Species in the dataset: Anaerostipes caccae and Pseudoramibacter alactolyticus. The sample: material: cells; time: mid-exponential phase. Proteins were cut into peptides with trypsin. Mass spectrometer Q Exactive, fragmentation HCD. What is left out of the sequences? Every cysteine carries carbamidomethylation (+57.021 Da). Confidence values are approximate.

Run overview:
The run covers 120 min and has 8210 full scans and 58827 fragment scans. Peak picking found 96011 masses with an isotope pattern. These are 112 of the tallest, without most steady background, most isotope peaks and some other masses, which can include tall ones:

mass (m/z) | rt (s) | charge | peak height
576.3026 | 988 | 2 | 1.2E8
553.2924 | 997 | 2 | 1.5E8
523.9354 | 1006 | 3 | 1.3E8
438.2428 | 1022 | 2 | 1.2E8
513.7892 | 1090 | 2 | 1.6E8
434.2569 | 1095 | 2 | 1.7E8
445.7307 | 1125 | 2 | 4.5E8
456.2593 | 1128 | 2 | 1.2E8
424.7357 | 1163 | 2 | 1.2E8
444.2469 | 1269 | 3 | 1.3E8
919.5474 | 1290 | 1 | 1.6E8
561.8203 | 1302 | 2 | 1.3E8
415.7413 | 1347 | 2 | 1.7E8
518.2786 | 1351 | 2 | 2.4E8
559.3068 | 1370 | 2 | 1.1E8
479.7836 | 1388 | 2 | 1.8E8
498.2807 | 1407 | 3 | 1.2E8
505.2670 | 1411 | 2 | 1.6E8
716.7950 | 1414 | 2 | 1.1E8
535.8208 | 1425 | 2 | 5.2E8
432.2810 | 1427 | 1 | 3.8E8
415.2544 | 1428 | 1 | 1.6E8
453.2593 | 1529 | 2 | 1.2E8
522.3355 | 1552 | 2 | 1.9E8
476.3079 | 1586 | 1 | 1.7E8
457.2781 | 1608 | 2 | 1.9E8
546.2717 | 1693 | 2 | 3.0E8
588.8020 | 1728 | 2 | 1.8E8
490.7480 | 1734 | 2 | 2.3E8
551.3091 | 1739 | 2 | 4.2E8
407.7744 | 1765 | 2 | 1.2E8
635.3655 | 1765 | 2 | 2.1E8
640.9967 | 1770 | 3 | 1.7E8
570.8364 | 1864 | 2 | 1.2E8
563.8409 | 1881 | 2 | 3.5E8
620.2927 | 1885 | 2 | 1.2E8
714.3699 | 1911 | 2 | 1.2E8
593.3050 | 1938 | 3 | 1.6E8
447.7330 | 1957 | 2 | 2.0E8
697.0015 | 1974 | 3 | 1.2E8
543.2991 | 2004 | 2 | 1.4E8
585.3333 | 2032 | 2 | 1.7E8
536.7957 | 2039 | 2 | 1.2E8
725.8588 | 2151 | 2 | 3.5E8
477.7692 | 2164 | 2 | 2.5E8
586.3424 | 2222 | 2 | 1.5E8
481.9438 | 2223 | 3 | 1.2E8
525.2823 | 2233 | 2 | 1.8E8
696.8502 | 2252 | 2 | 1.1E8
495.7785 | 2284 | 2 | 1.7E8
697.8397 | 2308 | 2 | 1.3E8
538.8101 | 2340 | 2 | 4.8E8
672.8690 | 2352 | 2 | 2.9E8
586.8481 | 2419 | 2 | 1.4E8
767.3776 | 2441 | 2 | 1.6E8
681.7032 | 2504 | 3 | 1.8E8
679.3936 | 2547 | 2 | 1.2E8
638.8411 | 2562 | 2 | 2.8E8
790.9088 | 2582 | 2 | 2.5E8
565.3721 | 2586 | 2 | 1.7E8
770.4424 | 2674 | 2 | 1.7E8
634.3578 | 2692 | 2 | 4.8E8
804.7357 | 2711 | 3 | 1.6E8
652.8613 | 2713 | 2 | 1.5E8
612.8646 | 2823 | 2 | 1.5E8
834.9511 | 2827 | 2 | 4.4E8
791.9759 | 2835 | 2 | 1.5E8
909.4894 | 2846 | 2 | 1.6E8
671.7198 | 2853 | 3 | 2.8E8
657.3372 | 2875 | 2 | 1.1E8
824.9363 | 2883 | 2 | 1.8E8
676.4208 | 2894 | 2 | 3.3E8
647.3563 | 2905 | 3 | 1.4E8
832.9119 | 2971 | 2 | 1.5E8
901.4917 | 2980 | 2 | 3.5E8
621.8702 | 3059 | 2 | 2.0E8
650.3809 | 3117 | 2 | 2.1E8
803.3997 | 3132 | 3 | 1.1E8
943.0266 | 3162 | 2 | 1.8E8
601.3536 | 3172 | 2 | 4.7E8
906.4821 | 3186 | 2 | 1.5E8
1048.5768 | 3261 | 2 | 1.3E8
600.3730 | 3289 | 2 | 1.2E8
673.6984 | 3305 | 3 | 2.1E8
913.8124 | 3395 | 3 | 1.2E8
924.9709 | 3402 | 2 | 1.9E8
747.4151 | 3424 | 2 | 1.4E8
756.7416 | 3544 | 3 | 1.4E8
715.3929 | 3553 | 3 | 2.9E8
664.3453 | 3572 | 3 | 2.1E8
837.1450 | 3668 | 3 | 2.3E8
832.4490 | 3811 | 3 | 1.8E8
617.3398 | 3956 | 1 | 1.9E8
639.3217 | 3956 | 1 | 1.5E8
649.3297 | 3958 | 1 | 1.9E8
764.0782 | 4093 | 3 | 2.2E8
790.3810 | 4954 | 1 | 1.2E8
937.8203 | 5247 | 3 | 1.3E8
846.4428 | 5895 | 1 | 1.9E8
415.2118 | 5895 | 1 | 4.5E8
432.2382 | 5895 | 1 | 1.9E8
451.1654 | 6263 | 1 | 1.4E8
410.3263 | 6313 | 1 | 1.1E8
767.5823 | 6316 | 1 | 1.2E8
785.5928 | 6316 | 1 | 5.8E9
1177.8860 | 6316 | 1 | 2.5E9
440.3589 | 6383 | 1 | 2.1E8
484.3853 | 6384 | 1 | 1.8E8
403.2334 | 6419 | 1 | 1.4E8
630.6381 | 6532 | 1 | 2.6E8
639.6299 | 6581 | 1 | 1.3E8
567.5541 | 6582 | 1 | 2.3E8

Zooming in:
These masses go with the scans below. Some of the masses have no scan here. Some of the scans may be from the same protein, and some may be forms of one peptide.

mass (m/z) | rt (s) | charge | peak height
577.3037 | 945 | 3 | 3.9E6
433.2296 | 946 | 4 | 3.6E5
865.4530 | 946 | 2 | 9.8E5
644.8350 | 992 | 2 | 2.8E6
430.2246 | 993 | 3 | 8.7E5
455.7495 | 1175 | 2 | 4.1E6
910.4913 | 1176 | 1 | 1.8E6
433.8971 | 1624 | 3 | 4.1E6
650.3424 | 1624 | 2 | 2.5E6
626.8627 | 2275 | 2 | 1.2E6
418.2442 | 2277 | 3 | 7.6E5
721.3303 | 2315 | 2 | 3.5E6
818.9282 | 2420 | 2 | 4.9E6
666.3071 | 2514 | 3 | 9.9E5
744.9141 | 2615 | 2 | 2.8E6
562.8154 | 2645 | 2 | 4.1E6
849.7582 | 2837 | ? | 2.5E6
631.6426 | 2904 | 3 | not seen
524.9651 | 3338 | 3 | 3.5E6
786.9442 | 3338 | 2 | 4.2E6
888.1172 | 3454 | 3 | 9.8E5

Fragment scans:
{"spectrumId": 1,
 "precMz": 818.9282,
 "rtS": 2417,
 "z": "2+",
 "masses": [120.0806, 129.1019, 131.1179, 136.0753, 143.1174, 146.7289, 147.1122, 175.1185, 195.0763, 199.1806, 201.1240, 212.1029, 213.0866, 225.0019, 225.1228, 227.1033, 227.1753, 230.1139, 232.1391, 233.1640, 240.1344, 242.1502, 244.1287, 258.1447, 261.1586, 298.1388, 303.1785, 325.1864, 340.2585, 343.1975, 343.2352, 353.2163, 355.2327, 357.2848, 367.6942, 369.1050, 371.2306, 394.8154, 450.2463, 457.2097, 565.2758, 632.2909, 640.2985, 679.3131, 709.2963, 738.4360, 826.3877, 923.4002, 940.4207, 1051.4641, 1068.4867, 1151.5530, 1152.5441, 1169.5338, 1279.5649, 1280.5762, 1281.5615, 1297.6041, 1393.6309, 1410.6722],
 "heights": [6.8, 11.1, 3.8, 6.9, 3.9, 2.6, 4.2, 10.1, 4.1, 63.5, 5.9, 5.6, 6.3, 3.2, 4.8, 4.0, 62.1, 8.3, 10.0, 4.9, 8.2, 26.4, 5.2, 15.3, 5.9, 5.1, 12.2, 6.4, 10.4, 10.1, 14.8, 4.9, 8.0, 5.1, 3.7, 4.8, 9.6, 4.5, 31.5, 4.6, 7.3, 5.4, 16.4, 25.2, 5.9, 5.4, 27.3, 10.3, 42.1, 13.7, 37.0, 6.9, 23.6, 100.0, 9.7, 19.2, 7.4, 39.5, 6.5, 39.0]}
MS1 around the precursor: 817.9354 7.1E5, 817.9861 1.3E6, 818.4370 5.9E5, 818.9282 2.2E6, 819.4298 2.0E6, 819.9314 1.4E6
Putative peptide: IILQTQNFNDFAGR (prob. 0.99)
Source protein: TIGR00266 family protein (ANACAC_00868, B0MBE1, Anaerostipes caccae)
Ions assigned: y(1) 175.1185 | y(2) 232.1391 | y(3) 303.1785 | y(4) 450.2463 | y(5) 565.2758 | y(6) 679.3131 | y(7) 826.3877 | y(8) 940.4207 | y(9) 1068.4867 | y(10) 1169.5338 | y(11) 1297.6041 | y(12) 1410.6722 | b(2) 227.1753 | b(3) 340.2585 | y(8)-17 923.4002 | y(9)-17 1051.4641 | y(11)-18 1279.5649 | y(11)-17 1280.5762 | y(11)-18^2 640.2985 | y(12)-17 1393.6309 | a(2) 199.1806 | QT-18 internal 212.1029 | QT internal 230.1139 | LQ internal 242.1502 | LQT-18 internal 325.1864 | LQT internal 343.1975 | ILQ internal 355.2327 | imm. F 120.0806

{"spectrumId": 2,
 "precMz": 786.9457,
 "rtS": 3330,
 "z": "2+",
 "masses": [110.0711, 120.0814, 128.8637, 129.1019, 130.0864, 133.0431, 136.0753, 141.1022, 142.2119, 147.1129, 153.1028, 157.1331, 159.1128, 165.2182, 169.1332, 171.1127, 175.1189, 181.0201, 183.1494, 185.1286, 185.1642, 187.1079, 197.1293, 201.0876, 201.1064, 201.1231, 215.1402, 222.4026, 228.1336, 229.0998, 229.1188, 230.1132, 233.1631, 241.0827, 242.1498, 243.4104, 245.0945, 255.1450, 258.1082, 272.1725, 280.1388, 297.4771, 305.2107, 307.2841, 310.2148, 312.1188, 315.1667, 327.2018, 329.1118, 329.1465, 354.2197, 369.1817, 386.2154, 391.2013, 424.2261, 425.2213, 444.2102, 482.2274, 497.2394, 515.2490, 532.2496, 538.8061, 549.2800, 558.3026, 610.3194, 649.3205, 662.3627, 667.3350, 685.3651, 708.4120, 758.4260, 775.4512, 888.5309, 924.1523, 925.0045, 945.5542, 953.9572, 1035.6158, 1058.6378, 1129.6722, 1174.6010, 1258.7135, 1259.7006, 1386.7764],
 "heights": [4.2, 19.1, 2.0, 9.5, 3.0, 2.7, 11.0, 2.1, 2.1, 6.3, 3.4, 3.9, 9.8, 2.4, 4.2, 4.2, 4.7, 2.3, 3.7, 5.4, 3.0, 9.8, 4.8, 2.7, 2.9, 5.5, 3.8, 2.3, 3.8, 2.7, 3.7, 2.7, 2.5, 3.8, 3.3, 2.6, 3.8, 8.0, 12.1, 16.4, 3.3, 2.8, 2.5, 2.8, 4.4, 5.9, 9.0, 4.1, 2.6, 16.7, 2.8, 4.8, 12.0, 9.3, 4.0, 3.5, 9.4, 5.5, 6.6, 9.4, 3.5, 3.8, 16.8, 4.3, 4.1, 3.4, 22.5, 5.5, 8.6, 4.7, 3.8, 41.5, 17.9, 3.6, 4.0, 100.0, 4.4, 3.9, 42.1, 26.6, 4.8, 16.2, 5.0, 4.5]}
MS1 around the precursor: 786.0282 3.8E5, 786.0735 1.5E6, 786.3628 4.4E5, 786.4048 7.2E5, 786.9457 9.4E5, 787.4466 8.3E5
Putative peptide: SVQEALGILLYNPR (prob. 0.99)
Source protein: Large ribosomal subunit protein uL22 (rplV, B0MGU2, Anaerostipes caccae)
Ions assigned: y(1) 175.1189 | y(2) 272.1725 | y(3) 386.2154 | y(4) 549.2800 | y(5) 662.3627 | y(6) 775.4512 | y(7) 888.5309 | y(8) 945.5542 | y(9) 1058.6378 | y(10) 1129.6722 | y(11) 1258.7135 | y(12) 1386.7764 | b(2) 187.1079 | b(3) 315.1667 | b(4) 444.2102 | b(5) 515.2490 | y(2)-17 255.1450 | y(4)-17 532.2496 | y(6)-17 758.4260 | b(5)-18 497.2394 | b(6)-18 610.3194 | a(2) 159.1128 | AL-28 internal 157.1331 | LG internal 171.1127 | AL internal 185.1286 | EA internal 201.0876 | VQ internal 228.1336 | QE-28 internal 230.1132 | ALG internal 242.1498 | QE internal 258.1082 | QEA internal 329.1465 | LYN internal 391.2013 | imm. Y 136.0753

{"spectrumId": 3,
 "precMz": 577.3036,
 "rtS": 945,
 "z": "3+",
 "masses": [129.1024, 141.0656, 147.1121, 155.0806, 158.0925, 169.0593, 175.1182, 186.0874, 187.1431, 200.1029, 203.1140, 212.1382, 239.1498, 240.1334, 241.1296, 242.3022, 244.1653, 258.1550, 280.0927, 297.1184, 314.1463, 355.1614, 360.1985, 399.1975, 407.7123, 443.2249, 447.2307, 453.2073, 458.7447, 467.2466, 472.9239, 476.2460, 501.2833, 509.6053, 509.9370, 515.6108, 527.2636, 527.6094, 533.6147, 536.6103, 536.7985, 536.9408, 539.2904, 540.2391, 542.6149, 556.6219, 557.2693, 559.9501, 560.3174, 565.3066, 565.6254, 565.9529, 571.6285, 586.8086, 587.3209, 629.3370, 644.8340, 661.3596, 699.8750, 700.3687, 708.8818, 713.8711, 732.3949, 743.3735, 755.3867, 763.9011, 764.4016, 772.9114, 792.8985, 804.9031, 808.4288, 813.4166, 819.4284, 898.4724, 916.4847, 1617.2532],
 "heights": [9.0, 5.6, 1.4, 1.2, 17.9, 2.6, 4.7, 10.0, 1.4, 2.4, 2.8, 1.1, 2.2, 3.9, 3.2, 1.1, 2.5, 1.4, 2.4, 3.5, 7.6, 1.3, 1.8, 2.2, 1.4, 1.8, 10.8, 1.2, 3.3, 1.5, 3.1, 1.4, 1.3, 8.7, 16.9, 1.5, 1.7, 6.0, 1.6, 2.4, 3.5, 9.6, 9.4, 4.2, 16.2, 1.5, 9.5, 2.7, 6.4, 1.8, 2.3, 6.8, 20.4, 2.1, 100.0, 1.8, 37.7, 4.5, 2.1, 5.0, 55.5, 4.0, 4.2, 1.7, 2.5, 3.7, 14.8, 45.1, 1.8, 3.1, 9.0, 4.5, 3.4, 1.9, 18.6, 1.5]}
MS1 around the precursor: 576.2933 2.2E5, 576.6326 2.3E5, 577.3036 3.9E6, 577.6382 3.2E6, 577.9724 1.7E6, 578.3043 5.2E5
Putative peptide: NAQKDTRPSATLSNAR (prob. 0.99)
Source protein: Large ribosomal subunit protein uL22 (rplV, B0MGU2, Anaerostipes caccae)
Ions assigned: y(1) 175.1182 | y(3) 360.1985 | y(4) 447.2307 | y(5) 560.3174 | y(6) 661.3596 | y(7) 732.3949 | y(8) 819.4284 | y(9) 916.4847 | y(9)^2 458.7447 | y(10)^2 536.7985 | y(11)^2 587.3209 | y(12)^2 644.8340 | y(13)^2 708.8818 | y(13)^3 472.9239 | y(14)^2 772.9114 | y(14)^3 515.6108 | y(15)^2 808.4288 | y(15)^3 539.2904 | b(2) 186.0874 | b(3) 314.1463 | b(5) 557.2693 | b(7)^2 407.7123 | y(9)-18 898.4724 | y(13)-18^2 699.8750 | y(13)-17^2 700.3687 | y(14)-18^2 763.9011 | y(14)-17^2 764.4016 | b(2)-17 169.0593 | b(3)-17 297.1184 | b(5)-17 540.2391 | b(7)-17^2 399.1975 | a(2) 158.0925 | parent-17^3 571.6285 | AQ internal 200.1029 | TR internal 258.1550 | AQKD internal 443.2249

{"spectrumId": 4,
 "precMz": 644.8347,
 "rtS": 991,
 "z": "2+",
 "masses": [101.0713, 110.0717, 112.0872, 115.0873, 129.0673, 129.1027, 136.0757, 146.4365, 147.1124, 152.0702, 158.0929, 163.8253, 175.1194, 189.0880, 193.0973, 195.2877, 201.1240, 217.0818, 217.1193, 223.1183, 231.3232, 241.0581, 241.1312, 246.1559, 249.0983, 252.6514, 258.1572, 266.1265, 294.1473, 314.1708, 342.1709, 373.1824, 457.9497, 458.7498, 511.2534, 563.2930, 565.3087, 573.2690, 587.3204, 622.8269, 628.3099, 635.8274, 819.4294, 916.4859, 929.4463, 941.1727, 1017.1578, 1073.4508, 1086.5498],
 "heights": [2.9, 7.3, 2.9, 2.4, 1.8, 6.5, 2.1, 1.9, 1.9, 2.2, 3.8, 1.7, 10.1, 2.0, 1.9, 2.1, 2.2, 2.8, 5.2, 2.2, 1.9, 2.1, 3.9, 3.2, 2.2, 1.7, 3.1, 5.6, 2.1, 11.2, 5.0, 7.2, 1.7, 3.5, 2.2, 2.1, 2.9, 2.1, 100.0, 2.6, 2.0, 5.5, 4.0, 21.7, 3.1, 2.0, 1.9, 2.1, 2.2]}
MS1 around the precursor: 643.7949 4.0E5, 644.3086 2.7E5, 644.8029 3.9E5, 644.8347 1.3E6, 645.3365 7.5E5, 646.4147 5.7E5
Relative to scan 3, the neutral mass is about 441.23 Da lighter. Shared peaks include scan 3's y(1), y(8), y(9), y(9)^2 and y(11)^2.
Putative peptide: DTRPSATLSNAR (prob. 0.99)
Source protein: Large ribosomal subunit protein uL22 (rplV, B0MGU2, Anaerostipes caccae)
Ions assigned: y(1) 175.1194 | y(2) 246.1559 | y(8) 819.4294 | y(9) 916.4859 | y(9)^2 458.7498 | y(11)^2 587.3204 | b(2) 217.0818 | b(3) 373.1824 | b(6) 628.3099 | y(1)-17 158.0929 | a(2) 189.0880 | parent-18^2 635.8274 | LS internal 201.1240 | TR internal 258.1572 | imm. R-17 112.0872

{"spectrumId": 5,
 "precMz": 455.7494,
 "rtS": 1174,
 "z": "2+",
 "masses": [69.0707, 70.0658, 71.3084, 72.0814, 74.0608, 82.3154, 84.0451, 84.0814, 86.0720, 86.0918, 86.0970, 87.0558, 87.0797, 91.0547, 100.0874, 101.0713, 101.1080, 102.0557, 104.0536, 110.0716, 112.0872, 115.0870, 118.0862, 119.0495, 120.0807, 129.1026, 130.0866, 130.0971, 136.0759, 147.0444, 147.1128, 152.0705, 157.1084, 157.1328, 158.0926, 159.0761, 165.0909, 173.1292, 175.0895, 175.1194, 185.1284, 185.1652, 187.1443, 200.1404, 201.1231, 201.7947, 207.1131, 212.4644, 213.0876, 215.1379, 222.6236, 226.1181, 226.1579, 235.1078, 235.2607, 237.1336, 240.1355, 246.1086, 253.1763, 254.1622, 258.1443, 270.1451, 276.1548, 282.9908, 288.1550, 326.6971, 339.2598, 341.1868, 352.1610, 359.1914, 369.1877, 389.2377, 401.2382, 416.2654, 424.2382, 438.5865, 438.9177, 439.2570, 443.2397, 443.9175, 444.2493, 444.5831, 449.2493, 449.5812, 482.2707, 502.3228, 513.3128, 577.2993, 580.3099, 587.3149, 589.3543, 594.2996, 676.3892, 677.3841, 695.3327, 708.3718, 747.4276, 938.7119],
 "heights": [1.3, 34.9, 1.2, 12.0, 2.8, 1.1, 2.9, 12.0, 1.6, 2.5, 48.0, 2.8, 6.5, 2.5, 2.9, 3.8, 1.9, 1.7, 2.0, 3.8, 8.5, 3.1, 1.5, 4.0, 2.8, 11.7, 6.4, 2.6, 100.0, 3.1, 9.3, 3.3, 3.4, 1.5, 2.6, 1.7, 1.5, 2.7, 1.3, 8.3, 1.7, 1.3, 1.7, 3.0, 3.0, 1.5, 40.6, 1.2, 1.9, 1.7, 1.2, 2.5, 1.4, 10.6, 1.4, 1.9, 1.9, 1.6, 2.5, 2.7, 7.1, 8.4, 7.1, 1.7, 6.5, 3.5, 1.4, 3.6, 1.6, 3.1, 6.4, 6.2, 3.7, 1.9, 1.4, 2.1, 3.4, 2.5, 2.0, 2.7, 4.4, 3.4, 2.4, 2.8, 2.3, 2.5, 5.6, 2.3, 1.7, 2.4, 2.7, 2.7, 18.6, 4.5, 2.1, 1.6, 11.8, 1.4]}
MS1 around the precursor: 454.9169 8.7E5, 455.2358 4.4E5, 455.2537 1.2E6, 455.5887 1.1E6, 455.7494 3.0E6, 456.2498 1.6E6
Putative peptide: YASSLIEK (prob. 0.99)
Source protein: Large ribosomal subunit protein uL22 (rplV, B0MGU2, Anaerostipes caccae)
Ions assigned: y(1) 147.1128 | y(2) 276.1548 | y(3) 389.2377 | y(4) 502.3228 | y(5) 589.3543 | y(6) 676.3892 | y(7) 747.4276 | b(2) 235.1078 | y(1)-18 129.1026 | y(1)-17 130.0866 | y(2)-18 258.1443 | a(2) 207.1131 | AS internal 159.0761 | SL-28 internal 173.1292 | SL internal 201.1231 | ASS internal 246.1086 | SSL-18 internal 270.1451 | SSL internal 288.1550 | ASSL internal 359.1914 | SSLI internal 401.2382 | imm. E-18 84.0451 | imm. K-17 84.0814 | imm. L/I 86.0970 | imm. K 101.1080 | imm. E 102.0557 | imm. Y 136.0759

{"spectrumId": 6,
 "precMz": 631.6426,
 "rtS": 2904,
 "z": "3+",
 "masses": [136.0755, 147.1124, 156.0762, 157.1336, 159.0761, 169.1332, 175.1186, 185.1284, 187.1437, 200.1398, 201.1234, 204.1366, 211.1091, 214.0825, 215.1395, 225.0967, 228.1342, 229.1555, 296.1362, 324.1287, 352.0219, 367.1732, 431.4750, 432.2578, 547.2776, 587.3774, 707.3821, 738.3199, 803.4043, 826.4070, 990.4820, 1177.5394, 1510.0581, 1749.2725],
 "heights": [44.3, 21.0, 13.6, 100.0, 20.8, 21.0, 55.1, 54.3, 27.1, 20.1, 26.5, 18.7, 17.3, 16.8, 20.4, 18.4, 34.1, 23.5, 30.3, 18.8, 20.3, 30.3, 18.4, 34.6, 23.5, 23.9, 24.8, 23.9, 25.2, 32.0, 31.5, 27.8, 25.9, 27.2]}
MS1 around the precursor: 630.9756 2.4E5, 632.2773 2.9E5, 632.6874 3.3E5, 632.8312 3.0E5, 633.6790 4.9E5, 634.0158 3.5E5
Putative peptide: no reliable match

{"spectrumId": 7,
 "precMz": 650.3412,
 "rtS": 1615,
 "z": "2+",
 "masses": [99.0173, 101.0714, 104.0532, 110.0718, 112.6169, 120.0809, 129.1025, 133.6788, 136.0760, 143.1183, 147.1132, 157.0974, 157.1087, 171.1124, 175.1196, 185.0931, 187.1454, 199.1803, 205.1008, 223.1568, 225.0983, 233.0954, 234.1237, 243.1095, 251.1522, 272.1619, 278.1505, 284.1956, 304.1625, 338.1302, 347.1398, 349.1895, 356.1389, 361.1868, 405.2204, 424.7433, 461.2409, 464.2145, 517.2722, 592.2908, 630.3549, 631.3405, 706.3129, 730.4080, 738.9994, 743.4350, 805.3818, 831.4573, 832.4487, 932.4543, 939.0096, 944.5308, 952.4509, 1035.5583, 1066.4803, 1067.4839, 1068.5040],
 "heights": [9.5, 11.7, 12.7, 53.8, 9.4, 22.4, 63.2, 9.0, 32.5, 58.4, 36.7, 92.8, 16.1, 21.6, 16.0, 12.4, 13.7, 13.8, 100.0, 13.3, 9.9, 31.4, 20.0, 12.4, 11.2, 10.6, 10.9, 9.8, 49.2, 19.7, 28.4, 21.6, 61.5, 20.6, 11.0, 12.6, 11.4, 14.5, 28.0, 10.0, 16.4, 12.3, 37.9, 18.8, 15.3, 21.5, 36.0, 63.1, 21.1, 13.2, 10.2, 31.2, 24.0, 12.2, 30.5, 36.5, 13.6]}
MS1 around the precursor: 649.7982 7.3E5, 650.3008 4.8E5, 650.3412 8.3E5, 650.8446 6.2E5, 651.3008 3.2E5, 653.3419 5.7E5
Putative peptide: MSHITVVLDER (prob. 0.99)
Source protein: Large ribosomal subunit protein uL22 (rplV, B0MGU2, Anaerostipes caccae)
Ions assigned: y(1) 175.1196 | y(2) 304.1625 | y(5) 631.3405 | y(6) 730.4080 | y(7) 831.4573 | y(8) 944.5308 | b(3) 356.1389 | y(1)-18 157.1087 | b(3)-18 338.1302 | imm. M 104.0532 | imm. H 110.0718

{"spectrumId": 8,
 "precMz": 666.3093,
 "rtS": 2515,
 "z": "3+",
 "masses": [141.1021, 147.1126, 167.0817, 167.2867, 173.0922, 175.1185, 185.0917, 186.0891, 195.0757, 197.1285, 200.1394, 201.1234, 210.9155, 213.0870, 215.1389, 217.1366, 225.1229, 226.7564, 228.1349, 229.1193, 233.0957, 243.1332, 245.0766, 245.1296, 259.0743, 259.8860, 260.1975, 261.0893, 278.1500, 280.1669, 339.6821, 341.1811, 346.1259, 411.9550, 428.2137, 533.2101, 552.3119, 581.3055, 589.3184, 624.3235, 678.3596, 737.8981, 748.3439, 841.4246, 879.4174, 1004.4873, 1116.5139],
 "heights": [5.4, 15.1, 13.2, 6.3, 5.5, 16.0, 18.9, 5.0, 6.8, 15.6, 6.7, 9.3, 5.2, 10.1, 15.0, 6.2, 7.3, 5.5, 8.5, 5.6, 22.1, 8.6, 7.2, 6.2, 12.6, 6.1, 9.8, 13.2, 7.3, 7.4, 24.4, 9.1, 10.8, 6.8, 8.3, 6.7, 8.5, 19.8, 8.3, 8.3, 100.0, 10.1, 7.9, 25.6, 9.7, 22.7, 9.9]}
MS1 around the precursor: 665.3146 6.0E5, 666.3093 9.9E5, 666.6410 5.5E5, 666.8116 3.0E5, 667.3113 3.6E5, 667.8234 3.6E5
Putative peptide: no reliable match

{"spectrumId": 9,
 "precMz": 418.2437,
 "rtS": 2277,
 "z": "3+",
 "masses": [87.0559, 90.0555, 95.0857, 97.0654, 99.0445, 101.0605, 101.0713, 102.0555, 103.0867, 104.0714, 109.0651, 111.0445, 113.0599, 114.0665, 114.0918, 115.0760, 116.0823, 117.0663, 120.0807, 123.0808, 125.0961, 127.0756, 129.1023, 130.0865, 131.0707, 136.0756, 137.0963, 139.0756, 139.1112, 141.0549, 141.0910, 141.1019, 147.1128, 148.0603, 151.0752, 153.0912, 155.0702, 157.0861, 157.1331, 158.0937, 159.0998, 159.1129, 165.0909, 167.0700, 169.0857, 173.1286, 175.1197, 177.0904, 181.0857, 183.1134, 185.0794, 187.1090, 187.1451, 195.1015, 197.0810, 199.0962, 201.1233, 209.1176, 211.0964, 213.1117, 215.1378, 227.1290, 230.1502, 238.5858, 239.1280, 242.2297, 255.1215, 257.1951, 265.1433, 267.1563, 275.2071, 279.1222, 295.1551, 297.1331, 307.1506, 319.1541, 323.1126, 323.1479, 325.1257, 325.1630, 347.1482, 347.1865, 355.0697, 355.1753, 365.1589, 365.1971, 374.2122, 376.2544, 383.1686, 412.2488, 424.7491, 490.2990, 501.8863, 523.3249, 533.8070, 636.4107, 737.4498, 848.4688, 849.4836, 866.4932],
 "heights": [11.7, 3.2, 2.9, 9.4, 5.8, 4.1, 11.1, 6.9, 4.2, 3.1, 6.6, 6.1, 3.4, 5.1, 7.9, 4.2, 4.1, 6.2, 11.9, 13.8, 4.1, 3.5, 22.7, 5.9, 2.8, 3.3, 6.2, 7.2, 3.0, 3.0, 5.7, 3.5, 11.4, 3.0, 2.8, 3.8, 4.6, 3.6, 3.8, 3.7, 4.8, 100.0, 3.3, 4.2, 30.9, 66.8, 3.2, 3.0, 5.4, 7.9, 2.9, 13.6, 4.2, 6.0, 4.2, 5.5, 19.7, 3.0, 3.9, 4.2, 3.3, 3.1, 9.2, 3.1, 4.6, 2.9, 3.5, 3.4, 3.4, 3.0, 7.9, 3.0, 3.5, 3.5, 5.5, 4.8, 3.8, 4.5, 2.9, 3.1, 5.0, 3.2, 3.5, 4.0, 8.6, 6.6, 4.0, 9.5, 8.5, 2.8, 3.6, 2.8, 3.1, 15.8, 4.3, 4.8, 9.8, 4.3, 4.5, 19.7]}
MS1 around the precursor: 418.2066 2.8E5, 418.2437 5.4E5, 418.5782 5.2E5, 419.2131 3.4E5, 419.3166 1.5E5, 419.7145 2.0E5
Putative peptide: SVSLETIFTKK (prob. 0.99)
Source protein: TIGR00266 family protein (ANACAC_00868, B0MBE1, Anaerostipes caccae)
Ions assigned: y(1) 147.1128 | y(2) 275.2071 | y(3) 376.2544 | y(4) 523.3249 | y(5) 636.4107 | y(6) 737.4498 | y(7) 866.4932 | y(8)^2 490.2990 | y(9)^2 533.8070 | b(2) 187.1090 | y(1)-18 129.1023 | y(1)-17 130.0865 | y(2)-18 257.1951 | y(7)-17 849.4836 | y(7)-18^2 424.7491 | a(2) 159.1129 | imm. E 102.0555 | imm. F 120.0807

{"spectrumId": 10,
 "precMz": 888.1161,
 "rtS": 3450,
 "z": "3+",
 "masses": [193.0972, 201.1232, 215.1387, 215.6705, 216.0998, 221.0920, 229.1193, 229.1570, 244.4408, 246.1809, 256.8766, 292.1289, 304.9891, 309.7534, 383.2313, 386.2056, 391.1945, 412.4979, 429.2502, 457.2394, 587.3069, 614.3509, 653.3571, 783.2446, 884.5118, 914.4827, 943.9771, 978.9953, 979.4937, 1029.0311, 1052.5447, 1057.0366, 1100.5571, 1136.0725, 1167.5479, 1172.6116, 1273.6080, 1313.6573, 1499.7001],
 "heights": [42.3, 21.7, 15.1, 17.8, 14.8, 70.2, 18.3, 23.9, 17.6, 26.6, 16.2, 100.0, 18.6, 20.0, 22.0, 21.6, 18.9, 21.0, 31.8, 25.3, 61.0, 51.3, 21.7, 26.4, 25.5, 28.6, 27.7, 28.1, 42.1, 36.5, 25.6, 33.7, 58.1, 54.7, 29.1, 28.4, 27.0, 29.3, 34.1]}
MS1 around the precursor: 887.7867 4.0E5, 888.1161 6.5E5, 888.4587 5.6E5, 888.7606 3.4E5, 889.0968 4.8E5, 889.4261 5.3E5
Putative peptide: no reliable match

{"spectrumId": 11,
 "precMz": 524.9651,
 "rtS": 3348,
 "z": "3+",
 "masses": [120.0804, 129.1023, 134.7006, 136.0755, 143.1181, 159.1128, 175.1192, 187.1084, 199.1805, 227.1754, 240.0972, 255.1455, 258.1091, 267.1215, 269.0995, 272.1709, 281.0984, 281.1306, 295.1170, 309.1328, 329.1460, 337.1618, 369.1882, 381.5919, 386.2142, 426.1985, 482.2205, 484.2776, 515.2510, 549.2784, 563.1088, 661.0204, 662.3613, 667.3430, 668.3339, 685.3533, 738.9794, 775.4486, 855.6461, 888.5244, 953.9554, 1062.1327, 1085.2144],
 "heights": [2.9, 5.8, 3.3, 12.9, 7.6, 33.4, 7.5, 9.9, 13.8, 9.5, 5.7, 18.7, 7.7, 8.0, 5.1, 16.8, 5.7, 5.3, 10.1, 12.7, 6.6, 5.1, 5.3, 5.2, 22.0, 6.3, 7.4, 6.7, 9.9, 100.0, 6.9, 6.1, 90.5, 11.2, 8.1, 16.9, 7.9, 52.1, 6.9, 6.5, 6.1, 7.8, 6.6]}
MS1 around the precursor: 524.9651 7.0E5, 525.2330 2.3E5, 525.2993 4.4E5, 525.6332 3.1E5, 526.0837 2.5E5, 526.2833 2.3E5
The same neutral mass as scan 2, at another charge and at about the same time. Recurring here: that scan's b(5), y(1), y(2), y(3), y(4), y(5), y(6) and y(7).
Putative peptide: SVQEALGILLYNPR (prob. 0.99)
Source protein: Large ribosomal subunit protein uL22 (rplV, B0MGU2, Anaerostipes caccae)
Ions assigned: y(1) 175.1192 | y(2) 272.1709 | y(3) 386.2142 | y(4) 549.2784 | y(5) 662.3613 | y(6) 775.4486 | y(7) 888.5244 | b(2) 187.1084 | b(5) 515.2510 | b(7) 685.3533 | y(2)-17 255.1455 | y(3)-17 369.1882 | b(4)-18 426.1985 | b(7)-18 667.3430 | b(7)-17 668.3339 | a(2) 159.1128 | IL-28 internal 199.1805 | IL internal 227.1754 | QE-18 internal 240.0972 | QE internal 258.1091 | QEA internal 329.1460 | imm. Y 136.0755

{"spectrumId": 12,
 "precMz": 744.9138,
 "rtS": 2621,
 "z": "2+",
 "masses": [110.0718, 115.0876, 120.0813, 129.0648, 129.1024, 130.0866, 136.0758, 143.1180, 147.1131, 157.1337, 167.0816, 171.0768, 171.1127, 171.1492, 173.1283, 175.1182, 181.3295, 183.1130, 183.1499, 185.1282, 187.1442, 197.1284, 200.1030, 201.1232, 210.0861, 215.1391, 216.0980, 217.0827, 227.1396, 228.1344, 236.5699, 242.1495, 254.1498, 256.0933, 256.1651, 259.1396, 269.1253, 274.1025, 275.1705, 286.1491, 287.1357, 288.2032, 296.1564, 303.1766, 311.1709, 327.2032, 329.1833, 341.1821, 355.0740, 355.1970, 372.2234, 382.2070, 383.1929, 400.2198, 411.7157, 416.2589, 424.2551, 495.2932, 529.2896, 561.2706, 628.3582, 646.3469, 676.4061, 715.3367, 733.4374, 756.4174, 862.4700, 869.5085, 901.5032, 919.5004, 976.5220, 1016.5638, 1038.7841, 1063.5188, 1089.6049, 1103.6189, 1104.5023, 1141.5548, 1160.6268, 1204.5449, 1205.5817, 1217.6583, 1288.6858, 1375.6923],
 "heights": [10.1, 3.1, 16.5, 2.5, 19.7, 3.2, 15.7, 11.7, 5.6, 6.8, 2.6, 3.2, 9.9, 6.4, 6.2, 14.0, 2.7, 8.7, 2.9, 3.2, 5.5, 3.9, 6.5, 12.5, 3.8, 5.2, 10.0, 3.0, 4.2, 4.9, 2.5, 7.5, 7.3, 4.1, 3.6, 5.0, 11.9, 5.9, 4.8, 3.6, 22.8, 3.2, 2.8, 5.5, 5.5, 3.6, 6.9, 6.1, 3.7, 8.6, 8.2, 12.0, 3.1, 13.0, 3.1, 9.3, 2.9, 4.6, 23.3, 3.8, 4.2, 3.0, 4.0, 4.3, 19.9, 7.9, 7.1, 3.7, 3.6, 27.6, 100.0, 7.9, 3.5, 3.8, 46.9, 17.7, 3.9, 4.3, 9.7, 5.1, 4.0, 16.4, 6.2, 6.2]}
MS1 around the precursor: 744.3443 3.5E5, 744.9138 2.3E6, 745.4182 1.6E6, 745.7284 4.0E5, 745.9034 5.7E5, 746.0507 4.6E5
Putative peptide: LSAGALGGEGFILQR (prob. 0.99)
Source protein: TIGR00266 family protein (ANACAC_00868, B0MBE1, Anaerostipes caccae)
Ions assigned: y(1) 175.1182 | y(2) 303.1766 | y(3) 416.2589 | y(5) 676.4061 | y(6) 733.4374 | y(7) 862.4700 | y(8) 919.5004 | y(9) 976.5220 | y(10) 1089.6049 | y(11) 1160.6268 | y(12) 1217.6583 | y(13) 1288.6858 | b(2) 201.1232 | b(4) 329.1833 | b(5) 400.2198 | y(2)-17 286.1491 | y(8)-18 901.5032 | b(2)-18 183.1130 | b(3)-18 254.1498 | b(4)-18 311.1709 | b(5)-18 382.2070 | b(6)-18 495.2932 | a(2) 173.1283 | a(5) 372.2234 | AG internal 129.0648 | LG-28 internal 143.1180 | AL-28 internal 157.1337 | LG internal 171.1127 | AL internal 185.1282 | AGA internal 200.1030 | SAG internal 216.0980 | LGG internal 228.1344 | LQ internal 242.1495 | SAGA internal 287.1357 | imm. F 120.0813

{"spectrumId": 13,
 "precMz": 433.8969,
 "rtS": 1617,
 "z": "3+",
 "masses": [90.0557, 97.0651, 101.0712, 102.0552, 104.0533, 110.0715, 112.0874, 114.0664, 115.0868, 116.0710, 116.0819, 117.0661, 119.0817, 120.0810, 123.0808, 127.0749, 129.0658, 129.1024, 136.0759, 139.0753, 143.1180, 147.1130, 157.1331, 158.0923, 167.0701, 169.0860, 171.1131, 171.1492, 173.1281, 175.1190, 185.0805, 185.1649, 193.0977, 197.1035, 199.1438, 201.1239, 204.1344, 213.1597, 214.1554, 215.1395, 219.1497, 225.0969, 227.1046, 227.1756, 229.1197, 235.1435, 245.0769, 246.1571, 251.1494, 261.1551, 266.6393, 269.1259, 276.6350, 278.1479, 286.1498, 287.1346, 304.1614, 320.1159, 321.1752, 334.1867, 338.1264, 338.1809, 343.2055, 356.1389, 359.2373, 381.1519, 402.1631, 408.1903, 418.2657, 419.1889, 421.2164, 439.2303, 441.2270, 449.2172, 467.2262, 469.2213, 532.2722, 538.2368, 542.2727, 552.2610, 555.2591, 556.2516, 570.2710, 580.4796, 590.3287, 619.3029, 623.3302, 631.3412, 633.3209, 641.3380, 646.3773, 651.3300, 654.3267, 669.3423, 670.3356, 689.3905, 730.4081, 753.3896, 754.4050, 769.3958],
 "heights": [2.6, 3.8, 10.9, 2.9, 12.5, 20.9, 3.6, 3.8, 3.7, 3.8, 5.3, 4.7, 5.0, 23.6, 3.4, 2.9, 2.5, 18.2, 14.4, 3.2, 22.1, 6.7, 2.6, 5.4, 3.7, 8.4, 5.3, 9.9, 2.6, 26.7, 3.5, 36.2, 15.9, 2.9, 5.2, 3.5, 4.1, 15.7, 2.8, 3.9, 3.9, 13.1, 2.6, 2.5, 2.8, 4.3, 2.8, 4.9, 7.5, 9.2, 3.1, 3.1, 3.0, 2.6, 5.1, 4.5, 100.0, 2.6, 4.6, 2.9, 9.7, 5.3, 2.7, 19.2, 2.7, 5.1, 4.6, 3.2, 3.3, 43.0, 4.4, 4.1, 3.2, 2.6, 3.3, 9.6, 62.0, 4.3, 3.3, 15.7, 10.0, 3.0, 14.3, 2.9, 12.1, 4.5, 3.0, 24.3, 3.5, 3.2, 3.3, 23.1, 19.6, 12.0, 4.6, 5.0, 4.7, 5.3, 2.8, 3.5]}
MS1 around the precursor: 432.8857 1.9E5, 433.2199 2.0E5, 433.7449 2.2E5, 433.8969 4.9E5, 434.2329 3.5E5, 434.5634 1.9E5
Same neutral mass as scan 7, at another charge and at about the same time. The peaks in common include scan 7's b(3), y(1), y(2), y(5) and y(6).
Putative peptide: MSHITVVLDER (prob. 0.99)
Source protein: Large ribosomal subunit protein uL22 (rplV, B0MGU2, Anaerostipes caccae)
Ions assigned: y(1) 175.1190 | y(2) 304.1614 | y(3) 419.1889 | y(4) 532.2722 | y(4)^2 266.6393 | y(5) 631.3412 | y(6) 730.4081 | b(3) 356.1389 | b(4) 469.2213 | b(5) 570.2710 | b(6) 669.3423 | y(1)-17 158.0923 | y(2)-18 286.1498 | y(2)-17 287.1346 | y(3)-17 402.1631 | b(3)-18 338.1264 | b(5)-18 552.2610 | b(5)-18^2 276.6350 | b(6)-18 651.3300 | a(4) 441.2270 | a(5) 542.2727 | VV-28 internal 171.1492 | TV-28 internal 173.1281 | VL-28 internal 185.1649 | SH-28 internal 197.1035 | VV internal 199.1438 | TV internal 201.1239 | VL internal 213.1597 | IT internal 215.1395 | SH internal 225.0969 | LD internal 229.1197 | DE internal 245.0769 | HI internal 251.1494 | SHI internal 338.1809 | SHIT internal 439.2303 | imm. E 102.0552 | imm. M 104.0533 | imm. H 110.0715 | imm. R-17 112.0874

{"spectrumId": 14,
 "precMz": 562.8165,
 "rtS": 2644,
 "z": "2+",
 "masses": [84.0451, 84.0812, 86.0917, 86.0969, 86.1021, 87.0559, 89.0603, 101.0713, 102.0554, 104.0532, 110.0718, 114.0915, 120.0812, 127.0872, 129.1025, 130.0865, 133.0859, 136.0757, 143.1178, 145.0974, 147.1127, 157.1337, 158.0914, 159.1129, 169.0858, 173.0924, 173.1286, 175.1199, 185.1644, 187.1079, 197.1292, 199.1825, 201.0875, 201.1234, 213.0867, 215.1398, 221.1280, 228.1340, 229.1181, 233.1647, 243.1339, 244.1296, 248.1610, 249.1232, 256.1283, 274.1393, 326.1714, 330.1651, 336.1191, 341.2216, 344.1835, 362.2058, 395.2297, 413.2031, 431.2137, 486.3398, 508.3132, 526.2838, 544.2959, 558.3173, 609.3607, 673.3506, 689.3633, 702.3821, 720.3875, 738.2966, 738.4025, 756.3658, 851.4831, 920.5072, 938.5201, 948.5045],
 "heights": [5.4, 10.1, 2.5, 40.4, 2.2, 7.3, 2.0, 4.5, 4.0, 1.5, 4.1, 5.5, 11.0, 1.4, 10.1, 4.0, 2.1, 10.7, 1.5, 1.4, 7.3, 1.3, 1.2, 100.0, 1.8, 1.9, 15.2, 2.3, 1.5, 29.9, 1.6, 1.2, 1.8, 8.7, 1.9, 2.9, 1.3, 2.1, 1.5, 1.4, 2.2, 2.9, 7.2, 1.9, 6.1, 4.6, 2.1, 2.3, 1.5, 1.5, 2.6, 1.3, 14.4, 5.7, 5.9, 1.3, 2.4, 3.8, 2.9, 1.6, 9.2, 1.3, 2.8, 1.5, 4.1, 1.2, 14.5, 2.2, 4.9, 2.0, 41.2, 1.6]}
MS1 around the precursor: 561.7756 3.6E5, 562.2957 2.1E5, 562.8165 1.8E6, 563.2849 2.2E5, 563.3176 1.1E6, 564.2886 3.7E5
Compared with scan 9, the neutral mass is about 128.09 Da lighter. The peaks in common include scan 9's b(2) and y(1). Moved by the same mass: scan 9's y(3) to 248.1610 (y(2) here), y(4) to 395.2297 (y(3) here), y(5) to 508.3132 (y(4) here), y(6) to 609.3607 (y(5) here), y(7) to 738.4025 (y(6) here).
Putative peptide: SVSLETIFTK (prob. 0.99)
Source protein: TIGR00266 family protein (ANACAC_00868, B0MBE1, Anaerostipes caccae)
Ions assigned: y(1) 147.1127 | y(2) 248.1610 | y(3) 395.2297 | y(4) 508.3132 | y(5) 609.3607 | y(6) 738.4025 | y(7) 851.4831 | y(8) 938.5201 | b(2) 187.1079 | b(3) 274.1393 | y(1)-18 129.1025 | y(1)-17 130.0865 | y(6)-18 720.3875 | y(8)-18 920.5072 | b(3)-18 256.1283 | a(2) 159.1129 | SL-28 internal 173.1286 | TI-18 internal 197.1292 | SL internal 201.1234 | TI internal 215.1398 | FT-28 internal 221.1280 | LE internal 243.1339 | FT internal 249.1232 | LET-18 internal 326.1714 | SLE internal 330.1651 | LET internal 344.1835 | TIF internal 362.2058 | SLET internal 431.2137 | imm. E-18 84.0451 | imm. K-17 84.0812 | imm. L/I 86.0969 | imm. E 102.0554 | imm. F 120.0812

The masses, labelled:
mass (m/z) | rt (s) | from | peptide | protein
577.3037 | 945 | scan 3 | NAQKDTRPSATLSNAR | rplV
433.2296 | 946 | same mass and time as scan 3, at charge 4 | NAQKDTRPSATLSNAR | rplV
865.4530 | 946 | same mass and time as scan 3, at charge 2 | NAQKDTRPSATLSNAR | rplV
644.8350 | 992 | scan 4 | DTRPSATLSNAR | rplV
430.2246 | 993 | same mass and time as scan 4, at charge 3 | DTRPSATLSNAR | rplV
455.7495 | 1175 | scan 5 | YASSLIEK | rplV
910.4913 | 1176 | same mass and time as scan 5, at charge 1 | YASSLIEK | rplV
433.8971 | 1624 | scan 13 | MSHITVVLDER | rplV
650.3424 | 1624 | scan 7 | MSHITVVLDER | rplV
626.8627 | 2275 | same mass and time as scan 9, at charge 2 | SVSLETIFTKK | TIGR00266 family protein (B0MBE1)
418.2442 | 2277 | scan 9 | SVSLETIFTKK | TIGR00266 family protein (B0MBE1)
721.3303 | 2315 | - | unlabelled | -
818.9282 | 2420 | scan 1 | IILQTQNFNDFAGR | TIGR00266 family protein (B0MBE1)
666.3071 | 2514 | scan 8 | unlabelled | -
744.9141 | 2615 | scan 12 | LSAGALGGEGFILQR | TIGR00266 family protein (B0MBE1)
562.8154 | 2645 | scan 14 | SVSLETIFTK | TIGR00266 family protein (B0MBE1)
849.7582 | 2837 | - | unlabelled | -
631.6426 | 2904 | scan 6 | unlabelled | -
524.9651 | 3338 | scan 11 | SVQEALGILLYNPR | rplV
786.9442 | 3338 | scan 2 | SVQEALGILLYNPR | rplV
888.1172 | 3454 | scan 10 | unlabelled | -

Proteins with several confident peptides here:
- Scans 1, 9, 12 and 14: 4 peptides of TIGR00266 family protein (ANACAC_00868, B0MBE1, Anaerostipes caccae). These scans cover residues 108-133 and 204-217 of its 226 residues.
- Scans 2, 3, 4, 5, 7, 11 and 13: 5 peptides of Large ribosomal subunit protein uL22 (rplV, B0MGU2, Anaerostipes caccae). These scans cover residues 15-30, 47-68 and 119-129 of its 129 residues.